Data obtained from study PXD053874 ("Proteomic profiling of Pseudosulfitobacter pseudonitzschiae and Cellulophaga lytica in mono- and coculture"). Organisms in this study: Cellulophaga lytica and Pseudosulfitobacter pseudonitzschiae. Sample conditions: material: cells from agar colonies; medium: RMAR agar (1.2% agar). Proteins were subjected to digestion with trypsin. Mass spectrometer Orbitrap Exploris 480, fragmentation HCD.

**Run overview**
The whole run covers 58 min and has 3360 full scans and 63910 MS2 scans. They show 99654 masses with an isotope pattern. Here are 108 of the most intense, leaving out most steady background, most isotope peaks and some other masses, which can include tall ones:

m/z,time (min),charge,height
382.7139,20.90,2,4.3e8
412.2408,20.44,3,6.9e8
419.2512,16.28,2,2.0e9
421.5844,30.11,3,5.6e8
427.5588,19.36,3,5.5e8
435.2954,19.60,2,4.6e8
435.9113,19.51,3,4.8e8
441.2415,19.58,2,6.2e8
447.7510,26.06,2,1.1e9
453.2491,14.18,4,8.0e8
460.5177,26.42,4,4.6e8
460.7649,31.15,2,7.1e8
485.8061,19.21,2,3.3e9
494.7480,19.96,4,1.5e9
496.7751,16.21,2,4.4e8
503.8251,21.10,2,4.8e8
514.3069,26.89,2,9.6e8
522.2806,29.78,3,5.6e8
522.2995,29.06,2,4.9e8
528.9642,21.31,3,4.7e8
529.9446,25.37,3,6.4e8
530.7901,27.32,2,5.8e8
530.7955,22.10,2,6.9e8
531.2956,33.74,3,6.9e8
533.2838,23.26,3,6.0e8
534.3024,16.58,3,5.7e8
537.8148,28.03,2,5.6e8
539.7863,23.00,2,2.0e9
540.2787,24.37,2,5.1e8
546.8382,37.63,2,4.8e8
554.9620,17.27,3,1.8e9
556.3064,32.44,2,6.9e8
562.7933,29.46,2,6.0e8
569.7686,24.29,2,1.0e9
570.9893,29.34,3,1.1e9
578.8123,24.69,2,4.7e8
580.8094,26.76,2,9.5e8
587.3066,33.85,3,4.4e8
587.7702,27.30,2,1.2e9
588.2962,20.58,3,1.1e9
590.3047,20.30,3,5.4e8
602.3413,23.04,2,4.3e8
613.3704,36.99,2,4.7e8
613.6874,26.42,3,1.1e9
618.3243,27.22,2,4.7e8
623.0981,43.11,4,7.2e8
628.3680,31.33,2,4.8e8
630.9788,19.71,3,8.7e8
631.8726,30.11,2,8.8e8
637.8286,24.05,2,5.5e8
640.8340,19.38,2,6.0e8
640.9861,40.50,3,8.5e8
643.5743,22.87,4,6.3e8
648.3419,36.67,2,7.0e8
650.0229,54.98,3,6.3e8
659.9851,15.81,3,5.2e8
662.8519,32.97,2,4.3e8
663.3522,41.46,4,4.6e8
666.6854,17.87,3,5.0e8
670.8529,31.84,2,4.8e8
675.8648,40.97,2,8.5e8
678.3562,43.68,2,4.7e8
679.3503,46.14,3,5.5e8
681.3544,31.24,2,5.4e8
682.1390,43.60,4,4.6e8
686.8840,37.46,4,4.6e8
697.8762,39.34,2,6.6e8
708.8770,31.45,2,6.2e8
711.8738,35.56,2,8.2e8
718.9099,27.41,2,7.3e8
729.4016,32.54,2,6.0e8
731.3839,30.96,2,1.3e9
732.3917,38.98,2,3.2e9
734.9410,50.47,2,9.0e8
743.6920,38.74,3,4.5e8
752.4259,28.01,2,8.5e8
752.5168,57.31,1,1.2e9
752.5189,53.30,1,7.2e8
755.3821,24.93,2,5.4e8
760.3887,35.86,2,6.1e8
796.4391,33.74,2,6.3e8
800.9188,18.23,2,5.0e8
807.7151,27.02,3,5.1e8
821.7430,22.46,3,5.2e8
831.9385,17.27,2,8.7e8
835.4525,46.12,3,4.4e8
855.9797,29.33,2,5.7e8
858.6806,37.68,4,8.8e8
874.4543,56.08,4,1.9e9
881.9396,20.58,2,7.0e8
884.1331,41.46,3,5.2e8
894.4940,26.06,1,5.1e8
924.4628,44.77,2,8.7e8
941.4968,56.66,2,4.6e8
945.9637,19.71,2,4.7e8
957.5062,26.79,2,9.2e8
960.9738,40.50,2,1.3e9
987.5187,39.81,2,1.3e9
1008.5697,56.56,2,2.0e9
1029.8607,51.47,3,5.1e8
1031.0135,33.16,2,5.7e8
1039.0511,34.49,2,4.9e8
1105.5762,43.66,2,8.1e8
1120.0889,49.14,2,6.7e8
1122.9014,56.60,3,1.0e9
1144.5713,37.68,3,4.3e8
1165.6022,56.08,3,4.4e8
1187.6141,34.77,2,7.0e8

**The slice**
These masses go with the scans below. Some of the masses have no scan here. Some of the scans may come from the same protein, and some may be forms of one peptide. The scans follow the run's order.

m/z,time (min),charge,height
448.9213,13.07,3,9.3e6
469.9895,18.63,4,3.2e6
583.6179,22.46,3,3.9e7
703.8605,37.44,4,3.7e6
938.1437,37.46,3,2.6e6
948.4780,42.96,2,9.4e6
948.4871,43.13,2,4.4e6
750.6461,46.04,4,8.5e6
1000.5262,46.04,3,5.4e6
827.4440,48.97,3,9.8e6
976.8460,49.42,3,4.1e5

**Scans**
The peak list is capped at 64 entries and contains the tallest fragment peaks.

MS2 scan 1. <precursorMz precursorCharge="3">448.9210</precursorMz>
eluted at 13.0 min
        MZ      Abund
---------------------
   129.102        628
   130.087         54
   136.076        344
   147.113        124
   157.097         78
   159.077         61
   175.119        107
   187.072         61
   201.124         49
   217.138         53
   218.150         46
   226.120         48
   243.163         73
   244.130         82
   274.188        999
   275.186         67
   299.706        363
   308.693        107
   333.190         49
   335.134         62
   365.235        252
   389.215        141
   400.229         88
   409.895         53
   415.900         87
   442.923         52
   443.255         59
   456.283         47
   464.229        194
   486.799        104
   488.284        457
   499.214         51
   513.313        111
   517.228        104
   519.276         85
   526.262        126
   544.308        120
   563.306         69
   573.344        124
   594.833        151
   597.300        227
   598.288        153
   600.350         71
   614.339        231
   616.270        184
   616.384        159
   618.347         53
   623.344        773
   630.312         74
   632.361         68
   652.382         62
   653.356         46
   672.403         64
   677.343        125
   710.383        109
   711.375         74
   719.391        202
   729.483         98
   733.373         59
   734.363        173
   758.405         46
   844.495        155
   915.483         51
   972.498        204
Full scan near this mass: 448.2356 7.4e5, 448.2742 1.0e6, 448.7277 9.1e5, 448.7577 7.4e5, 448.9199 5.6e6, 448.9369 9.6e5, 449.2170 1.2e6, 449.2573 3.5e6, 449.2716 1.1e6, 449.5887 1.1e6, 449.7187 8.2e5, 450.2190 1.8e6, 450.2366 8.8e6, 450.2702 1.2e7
Peptide candidates:
1) VGTDKDIKVDVR | 99%
Source protein: Putative two component, sigma54 specific, transcriptional regulator (Celly_0328, F0RHQ4)
Matched peaks:
129.102 a2
157.097 b2
159.077 internal-GT
175.119 y1
244.130 internal-DK
274.188 y2
308.693 y5 2+
365.235 y6 2+
389.215 y3
415.900 y11 3+
442.923 parent-H2O 3+
443.255 parent-H2O 3+ iso1
456.283 internal-DIKV
486.799 y8 2+
488.284 y4
544.308 y9 2+
594.833 y10 2+
598.288 b6-H2O
614.339 y11-H2O 2+
616.384 y5
623.344 y11 2+
844.495 y7
Likely also present: YGNVMASR, charge 2, m/z 449.22; its peaks: y3 333.190, b3 335.134, y4 464.229, y6 677.343, y7 734.363

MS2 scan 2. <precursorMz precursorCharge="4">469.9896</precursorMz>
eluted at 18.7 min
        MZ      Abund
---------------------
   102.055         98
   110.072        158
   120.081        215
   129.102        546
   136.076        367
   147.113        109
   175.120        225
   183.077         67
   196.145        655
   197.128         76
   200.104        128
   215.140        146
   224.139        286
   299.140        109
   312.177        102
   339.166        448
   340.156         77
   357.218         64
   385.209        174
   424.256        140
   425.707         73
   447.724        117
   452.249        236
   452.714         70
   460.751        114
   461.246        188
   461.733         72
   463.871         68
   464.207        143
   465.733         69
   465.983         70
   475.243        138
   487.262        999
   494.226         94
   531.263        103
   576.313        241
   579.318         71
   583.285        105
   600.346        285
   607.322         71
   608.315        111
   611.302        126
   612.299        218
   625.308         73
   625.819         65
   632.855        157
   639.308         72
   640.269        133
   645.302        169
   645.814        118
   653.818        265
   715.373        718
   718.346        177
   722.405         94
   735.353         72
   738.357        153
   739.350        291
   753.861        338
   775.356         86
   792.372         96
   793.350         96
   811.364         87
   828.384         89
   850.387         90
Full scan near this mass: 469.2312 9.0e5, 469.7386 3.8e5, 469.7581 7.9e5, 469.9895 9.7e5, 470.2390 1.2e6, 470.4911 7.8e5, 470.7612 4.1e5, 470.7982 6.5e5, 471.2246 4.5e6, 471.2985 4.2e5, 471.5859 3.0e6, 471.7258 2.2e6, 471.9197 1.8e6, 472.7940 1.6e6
Peptide candidates:
1) KEIAEGNFREDLYHR | 99%
Source protein: Putative two component, sigma54 specific, transcriptional regulator (Celly_0328, F0RHQ4)
Matched peaks:
102.055 imm(E)
110.072 imm(H)
120.081 imm(F)
136.076 imm(Y)
175.120 y1
312.177 y2
424.256 b4-H2O
465.733 parent-NH3 4+
465.983 parent-NH3 4+ iso1
475.243 y3
611.302 b6-NH3
625.308 y9 2+
645.302 b11 2+
653.818 y10 2+
718.346 y11 2+
753.861 y12 2+

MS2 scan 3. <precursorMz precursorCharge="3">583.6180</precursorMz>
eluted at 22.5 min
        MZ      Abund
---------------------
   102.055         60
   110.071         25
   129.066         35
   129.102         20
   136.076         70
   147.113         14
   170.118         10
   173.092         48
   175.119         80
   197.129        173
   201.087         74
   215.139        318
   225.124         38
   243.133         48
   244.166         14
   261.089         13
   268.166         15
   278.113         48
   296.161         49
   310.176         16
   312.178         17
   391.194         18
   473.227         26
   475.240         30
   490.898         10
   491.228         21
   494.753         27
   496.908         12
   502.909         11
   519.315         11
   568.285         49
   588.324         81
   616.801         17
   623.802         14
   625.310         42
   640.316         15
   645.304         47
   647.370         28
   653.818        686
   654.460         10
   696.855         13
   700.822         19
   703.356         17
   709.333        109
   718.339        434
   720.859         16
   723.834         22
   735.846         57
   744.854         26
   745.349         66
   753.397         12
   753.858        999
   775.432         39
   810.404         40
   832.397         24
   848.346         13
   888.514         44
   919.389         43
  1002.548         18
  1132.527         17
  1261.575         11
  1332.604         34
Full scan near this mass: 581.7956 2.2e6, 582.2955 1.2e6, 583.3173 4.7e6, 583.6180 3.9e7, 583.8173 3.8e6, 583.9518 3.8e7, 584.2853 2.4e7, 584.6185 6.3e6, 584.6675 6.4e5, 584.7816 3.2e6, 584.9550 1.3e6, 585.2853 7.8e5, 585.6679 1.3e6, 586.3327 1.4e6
Against scan 2, the neutral mass is about 128.10 Da lighter. Recurring here: that scan's y1, y2, y3, y9 2+, y10 2+, y11 2+ and y12 2+.
Peptide candidates:
1) EIAEGNFREDLYHR | 99%
Source protein: Putative two component, sigma54 specific, transcriptional regulator (Celly_0328, F0RHQ4)
Matched peaks:
102.055 a1
110.071 imm(H)
136.076 imm(Y)
173.092 internal-AE-CO
175.119 y1
201.087 internal-AE
215.139 a2
225.124 b2-H2O
243.133 b2
296.161 b3-H2O
312.178 y2
475.240 y3
494.753 y7 2+
502.909 y12 3+
568.285 y8 2+
588.324 y4
616.801 y9-NH3 2+
625.310 y9 2+
645.304 y10-NH3 2+
653.818 y10 2+
703.356 y5
709.333 y11-H2O 2+
718.339 y11 2+
744.854 y12-H2O 2+
745.349 y12-NH3 2+
753.858 y12 2+
810.404 y13 2+
832.397 y6
Likely also present: YNLQQSLATK, charge 2, m/z 583.32; its peaks: y1 147.113, b2 278.113, y5 519.315, y6 647.370, y7 775.432, y8 888.514

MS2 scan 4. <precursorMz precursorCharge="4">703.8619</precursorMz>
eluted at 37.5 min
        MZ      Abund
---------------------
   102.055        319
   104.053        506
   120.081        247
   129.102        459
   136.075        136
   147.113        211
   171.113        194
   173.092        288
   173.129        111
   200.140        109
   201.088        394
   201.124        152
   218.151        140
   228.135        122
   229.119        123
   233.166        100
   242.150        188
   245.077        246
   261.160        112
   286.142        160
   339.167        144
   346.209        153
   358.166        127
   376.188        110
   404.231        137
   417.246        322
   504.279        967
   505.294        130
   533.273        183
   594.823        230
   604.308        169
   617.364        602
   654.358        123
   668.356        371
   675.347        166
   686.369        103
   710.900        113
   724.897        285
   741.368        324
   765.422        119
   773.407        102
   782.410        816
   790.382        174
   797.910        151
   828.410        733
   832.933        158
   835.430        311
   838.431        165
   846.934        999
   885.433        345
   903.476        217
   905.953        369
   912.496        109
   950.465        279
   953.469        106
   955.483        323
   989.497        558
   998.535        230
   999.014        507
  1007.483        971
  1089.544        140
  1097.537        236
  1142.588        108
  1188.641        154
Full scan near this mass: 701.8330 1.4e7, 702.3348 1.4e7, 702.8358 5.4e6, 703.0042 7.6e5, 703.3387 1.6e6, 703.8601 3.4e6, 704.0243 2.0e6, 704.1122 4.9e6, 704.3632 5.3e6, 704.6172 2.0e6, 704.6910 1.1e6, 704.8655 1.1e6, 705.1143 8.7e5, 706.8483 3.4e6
Peptide candidates:
1) AGKFEAANKGTIFLDEIGDMSLSAQAK | 99%
Source protein: Putative two component, sigma54 specific, transcriptional regulator (Celly_0328, F0RHQ4)
Matched peaks:
102.055 imm(E)
104.053 imm(M)
120.081 b3-H2O 2+
129.102 y1-H2O
147.113 y1
171.113 internal-IG
173.092 internal-EA-CO
200.140 y2-H2O
201.088 internal-EA
201.124 y2-NH3
218.151 y2
229.119 internal-LD
233.166 internal-IF-CO
245.077 internal-DE
261.160 internal-IF
286.142 internal-IGD
346.209 y3
376.188 internal-FLD
404.231 b4
417.246 y4
504.279 y5
533.273 b5
594.823 b12 2+
604.308 b6
617.364 y6
668.356 b13 2+
675.347 b7
724.897 b14 2+
773.407 b15-H2O 2+
782.410 b15 2+
835.430 y8
838.431 b16-NH3 2+
846.934 b16 2+
903.476 b17 2+
950.465 y9
989.497 b19 2+
1007.483 y10
1089.544 b21-H2O 2+
1188.641 b12

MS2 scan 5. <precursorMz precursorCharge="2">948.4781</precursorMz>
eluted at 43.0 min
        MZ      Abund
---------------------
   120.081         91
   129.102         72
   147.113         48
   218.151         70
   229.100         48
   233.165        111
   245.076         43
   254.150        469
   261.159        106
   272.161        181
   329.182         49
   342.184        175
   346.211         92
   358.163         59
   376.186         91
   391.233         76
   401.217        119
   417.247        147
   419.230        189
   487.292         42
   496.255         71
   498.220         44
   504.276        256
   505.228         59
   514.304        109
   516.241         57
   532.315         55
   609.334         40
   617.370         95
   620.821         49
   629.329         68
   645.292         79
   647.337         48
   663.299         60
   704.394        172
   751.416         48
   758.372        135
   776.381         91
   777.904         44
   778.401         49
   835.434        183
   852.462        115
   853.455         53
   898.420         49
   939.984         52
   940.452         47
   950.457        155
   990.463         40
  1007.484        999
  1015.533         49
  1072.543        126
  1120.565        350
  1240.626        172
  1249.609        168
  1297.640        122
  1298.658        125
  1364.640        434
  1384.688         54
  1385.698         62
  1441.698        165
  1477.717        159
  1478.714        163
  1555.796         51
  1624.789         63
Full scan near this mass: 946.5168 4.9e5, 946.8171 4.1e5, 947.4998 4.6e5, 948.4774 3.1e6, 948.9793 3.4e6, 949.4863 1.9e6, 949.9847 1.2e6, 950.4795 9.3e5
Against scan 4, this peptide measures about 916.48 Da lighter. Shared peaks include scan 4's y2, y3, y4, y5, y6, y8, y9 and y10. Shifted by that mass: scan 4's b12 to 272.161 (b3 here).
Peptide candidates:
1) GTIFLDEIGDMSLSAQAK | 99%
Source protein: Putative two component, sigma54 specific, transcriptional regulator (Celly_0328, F0RHQ4)
Matched peaks:
120.081 imm(F)
129.102 y1-H2O
147.113 y1
218.151 y2
233.165 internal-IF-CO
245.076 internal-DE
254.150 b3-H2O
261.159 internal-IF
272.161 b3
329.182 y3-NH3
346.211 y3
358.163 internal-LDE
376.186 internal-FLD
391.233 a4
401.217 b4-H2O
417.247 y4
419.230 b4
504.276 y5
505.228 internal-FLDE
514.304 b5-H2O
532.315 b5
617.370 y6
629.329 b6-H2O
647.337 b6
704.394 y7
758.372 b7-H2O
776.381 b7
835.434 y8
950.457 y9
990.463 y10-NH3
1007.484 y10
1120.565 y11
1249.609 y12
1364.640 y13
1477.717 y14
1478.714 y14 iso1
1624.789 y15

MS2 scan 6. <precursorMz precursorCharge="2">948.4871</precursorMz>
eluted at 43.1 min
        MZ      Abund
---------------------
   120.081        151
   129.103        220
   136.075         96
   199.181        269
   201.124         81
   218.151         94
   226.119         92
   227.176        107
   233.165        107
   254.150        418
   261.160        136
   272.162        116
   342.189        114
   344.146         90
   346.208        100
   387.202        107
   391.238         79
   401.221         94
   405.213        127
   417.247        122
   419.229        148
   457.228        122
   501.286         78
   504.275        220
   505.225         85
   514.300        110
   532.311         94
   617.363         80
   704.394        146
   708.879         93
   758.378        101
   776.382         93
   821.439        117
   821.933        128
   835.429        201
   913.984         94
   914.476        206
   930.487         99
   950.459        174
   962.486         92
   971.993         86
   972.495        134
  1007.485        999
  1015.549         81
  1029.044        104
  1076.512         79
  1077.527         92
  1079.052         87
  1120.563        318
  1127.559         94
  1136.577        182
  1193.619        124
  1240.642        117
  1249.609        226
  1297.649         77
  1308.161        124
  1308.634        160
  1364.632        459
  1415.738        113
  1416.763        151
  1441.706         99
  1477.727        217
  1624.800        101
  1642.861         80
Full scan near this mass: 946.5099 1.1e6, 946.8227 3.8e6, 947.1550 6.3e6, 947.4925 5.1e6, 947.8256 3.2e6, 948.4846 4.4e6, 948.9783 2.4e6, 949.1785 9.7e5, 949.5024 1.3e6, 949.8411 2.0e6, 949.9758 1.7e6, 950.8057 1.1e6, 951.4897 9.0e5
Same precursor as scan 5 and at about the same time. Shared peaks include that scan's y8, y9, y10, y11, y12, y13, y14 and y15.
Peptide candidates:
1) GTIFLDEIGDMSLSAQAK | 90%
Source protein: Putative two component, sigma54 specific, transcriptional regulator (Celly_0328, F0RHQ4)
Matched peaks:
120.081 imm(F)
129.103 y1-H2O
201.124 y2-NH3
218.151 y2
233.165 internal-IF-CO
254.150 b3-H2O
261.160 internal-IF
272.162 b3
346.208 y3
401.221 b4-H2O
417.247 y4
419.229 b4
504.275 y5
505.225 internal-FLDE
514.300 b5-H2O
532.311 b5
617.363 y6
704.394 y7
758.378 b7-H2O
776.382 b7
835.429 y8
950.459 y9
1007.485 y10
1120.563 y11
1249.609 y12
1364.632 y13
1477.727 y14
1624.800 y15

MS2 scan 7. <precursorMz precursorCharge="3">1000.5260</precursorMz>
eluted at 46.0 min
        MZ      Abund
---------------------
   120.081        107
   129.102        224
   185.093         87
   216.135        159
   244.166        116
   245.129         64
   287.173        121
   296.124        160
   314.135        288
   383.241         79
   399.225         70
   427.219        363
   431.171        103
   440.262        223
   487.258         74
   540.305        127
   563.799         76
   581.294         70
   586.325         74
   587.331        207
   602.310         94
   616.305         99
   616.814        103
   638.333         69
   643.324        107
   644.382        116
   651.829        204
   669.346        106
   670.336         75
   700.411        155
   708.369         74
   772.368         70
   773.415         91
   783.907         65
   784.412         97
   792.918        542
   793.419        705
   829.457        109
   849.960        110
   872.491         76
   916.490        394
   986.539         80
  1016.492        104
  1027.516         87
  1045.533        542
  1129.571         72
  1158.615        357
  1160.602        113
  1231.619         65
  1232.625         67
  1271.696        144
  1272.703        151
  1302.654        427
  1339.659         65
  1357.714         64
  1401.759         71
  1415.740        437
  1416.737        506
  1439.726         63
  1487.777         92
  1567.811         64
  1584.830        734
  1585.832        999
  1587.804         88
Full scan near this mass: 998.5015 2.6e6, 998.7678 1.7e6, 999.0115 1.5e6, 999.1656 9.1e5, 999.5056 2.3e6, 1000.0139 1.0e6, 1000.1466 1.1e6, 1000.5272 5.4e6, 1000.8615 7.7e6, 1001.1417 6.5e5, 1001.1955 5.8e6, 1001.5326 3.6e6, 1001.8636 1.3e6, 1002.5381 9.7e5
Peptide candidates:
1) SKAPFIEVNC[+71.0371]AAIPSELIESELFGHVK | 90%
Source protein: Putative two component, sigma54 specific, transcriptional regulator (Celly_0328, F0RHQ4)
Matched peaks:
120.081 imm(F)
129.102 y1-H2O
185.093 internal-PS
216.135 b2
245.129 internal-PF
287.173 b3
296.124 internal-PSE-H2O
314.135 internal-PSE
383.241 y3
427.219 internal-IPSE
431.171 internal-NC[+71.0371]AA
440.262 y4
487.258 internal-PFIE
540.305 internal-PSELI
586.325 internal-PFIEV
587.331 y5
616.305 b11 2+
643.324 b12-NH3 2+
644.382 b6
651.829 b12 2+
669.346 internal-PSELIE
700.411 y6
708.369 b13 2+
773.415 b7
783.907 y14-H2O 2+
784.412 y14-NH3 2+
792.918 y14 2+
793.419 y14 2+ iso1
829.457 y7
872.491 b8
916.490 y8
986.539 b9
1027.516 y9-H2O
1045.533 y9
1158.615 y10
1231.619 b11
1232.625 b11 iso1
1271.696 y11
1272.703 y11 iso1
1302.654 b12
1415.740 b13
1416.737 b13 iso1
1487.777 y13
1567.811 y14-NH3
1584.830 y14
1585.832 y14 iso1

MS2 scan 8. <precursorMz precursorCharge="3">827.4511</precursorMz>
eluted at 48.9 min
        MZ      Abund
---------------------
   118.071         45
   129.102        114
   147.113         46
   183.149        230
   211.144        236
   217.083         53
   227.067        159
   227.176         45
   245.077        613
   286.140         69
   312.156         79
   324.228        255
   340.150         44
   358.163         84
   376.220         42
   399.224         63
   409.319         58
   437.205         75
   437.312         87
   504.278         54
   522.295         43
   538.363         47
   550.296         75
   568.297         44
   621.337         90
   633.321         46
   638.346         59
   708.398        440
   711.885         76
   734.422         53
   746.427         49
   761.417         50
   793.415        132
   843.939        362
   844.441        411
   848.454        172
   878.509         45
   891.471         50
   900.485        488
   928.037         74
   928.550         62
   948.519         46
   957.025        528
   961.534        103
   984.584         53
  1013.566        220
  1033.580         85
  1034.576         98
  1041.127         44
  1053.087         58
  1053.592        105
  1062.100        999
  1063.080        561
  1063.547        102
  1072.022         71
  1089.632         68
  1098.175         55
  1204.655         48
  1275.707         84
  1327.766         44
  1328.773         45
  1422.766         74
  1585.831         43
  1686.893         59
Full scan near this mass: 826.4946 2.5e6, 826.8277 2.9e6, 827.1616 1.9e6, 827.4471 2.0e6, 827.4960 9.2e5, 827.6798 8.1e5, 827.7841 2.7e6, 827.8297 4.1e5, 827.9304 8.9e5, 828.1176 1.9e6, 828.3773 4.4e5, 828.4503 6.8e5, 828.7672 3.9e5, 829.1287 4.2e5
Peptide candidates:
1) EDIPLLITYFADKISKEQGTAK | 99%
Source protein: Putative two component, sigma54 specific, transcriptional regulator (Celly_0328, F0RHQ4)
Matched peaks:
129.102 y1-H2O
147.113 y1
183.149 internal-IP-CO
211.144 internal-IP
217.083 a2
227.067 b2-H2O
227.176 internal-LL
245.077 b2
324.228 internal-IPL
340.150 b3-H2O
358.163 b3
376.220 y4
437.205 b4-H2O
437.312 internal-IPLL
504.278 y5
538.363 internal-PLLIT
550.296 b5-H2O
568.297 b5
633.321 y6
638.346 y12 2+
708.398 y19 3+
711.885 y13 2+
761.417 y7
793.415 y14 2+
843.939 y15 2+
844.441 y15 2+ iso1
848.454 y8
891.471 y16-H2O 2+
900.485 y16 2+
948.519 y17-NH3 2+
957.025 y17 2+
961.534 y9
1013.566 y18 2+
1053.087 y19-H2O 2+
1053.592 y19-NH3 2+
1062.100 y19 2+
1089.632 y10
1204.655 y11
1275.707 y12
1422.766 y13
1585.831 y14
1686.893 y15

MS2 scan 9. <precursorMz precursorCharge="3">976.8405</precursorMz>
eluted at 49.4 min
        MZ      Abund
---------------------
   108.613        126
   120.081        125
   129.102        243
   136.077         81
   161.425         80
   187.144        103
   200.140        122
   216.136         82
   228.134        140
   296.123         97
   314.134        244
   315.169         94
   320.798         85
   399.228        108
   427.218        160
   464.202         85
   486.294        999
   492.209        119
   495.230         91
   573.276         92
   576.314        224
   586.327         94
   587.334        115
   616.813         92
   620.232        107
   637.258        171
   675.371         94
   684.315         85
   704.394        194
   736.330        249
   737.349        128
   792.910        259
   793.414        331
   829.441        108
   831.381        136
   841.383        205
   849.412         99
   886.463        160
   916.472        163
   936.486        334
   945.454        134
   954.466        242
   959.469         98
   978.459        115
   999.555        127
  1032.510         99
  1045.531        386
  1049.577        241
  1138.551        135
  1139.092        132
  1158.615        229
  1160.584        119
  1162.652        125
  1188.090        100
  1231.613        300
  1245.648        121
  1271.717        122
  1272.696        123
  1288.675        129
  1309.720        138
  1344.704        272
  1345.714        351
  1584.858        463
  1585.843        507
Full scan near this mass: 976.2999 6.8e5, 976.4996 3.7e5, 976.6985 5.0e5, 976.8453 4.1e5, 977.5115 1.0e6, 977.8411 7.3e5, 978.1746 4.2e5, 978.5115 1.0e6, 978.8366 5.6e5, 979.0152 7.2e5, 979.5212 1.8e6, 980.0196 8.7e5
Against scan 7, this peptide measures about 71.06 Da lighter. Recurring here: that scan's y5, y7, y8, y9, y10, y11, y14 and y14 2+. Shifted by that mass: that scan's b11 to 1160.584, b12 to 1231.613, b13 to 1344.704.
Peptide candidates:
1) SKAPFIEVNCAAIPSELIESELFGHVK | 90%
Source protein: Putative two component, sigma54 specific, transcriptional regulator (Celly_0328, F0RHQ4)
Matched peaks:
120.081 imm(F)
129.102 y1-H2O
216.136 b2
296.123 internal-PSE-H2O
314.134 internal-PSE
427.218 internal-IPSE
586.327 internal-PFIEV
587.334 y5
792.910 y14 2+
793.414 y14 2+ iso1
829.441 y7
916.472 y8
1045.531 y9
1158.615 y10
1160.584 b11
1231.613 b12
1271.717 y11
1344.704 b13
1345.714 b13 iso1
1584.858 y14

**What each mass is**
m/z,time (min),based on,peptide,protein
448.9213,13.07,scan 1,VGTDKDIKVDVR,"Putative two component, sigma54 specific, transcriptional regulator (F0RHQ4)"
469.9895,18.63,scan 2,KEIAEGNFREDLYHR,"Putative two component, sigma54 specific, transcriptional regulator (F0RHQ4)"
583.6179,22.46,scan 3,EIAEGNFREDLYHR,"Putative two component, sigma54 specific, transcriptional regulator (F0RHQ4)"
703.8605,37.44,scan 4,AGKFEAANKGTIFLDEIGDMSLSAQAK,"Putative two component, sigma54 specific, transcriptional regulator (F0RHQ4)"
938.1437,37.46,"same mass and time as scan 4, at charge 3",AGKFEAANKGTIFLDEIGDMSLSAQAK,"Putative two component, sigma54 specific, transcriptional regulator (F0RHQ4)"
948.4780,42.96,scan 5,GTIFLDEIGDMSLSAQAK,"Putative two component, sigma54 specific, transcriptional regulator (F0RHQ4)"
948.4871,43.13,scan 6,GTIFLDEIGDMSLSAQAK,"Putative two component, sigma54 specific, transcriptional regulator (F0RHQ4)"
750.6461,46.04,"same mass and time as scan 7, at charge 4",SKAPFIEVNC[+71.0371]AAIPSELIESELFGHVK,"Putative two component, sigma54 specific, transcriptional regulator (F0RHQ4)"
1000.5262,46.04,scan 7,SKAPFIEVNC[+71.0371]AAIPSELIESELFGHVK,"Putative two component, sigma54 specific, transcriptional regulator (F0RHQ4)"
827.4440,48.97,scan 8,EDIPLLITYFADKISKEQGTAK,"Putative two component, sigma54 specific, transcriptional regulator (F0RHQ4)"
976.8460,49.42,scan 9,SKAPFIEVNCAAIPSELIESELFGHVK,"Putative two component, sigma54 specific, transcriptional regulator (F0RHQ4)"

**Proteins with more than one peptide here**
- Scans 1, 2, 3, 4, 5, 6, 7, 8 and 9: 7 peptides of Putative two component, sigma54 specific, transcriptional regulator (Celly_0328, F0RHQ4). These scans cover residues 189-215, 226-252, 265-276, 287-301 and 317-338 of its 387 residues.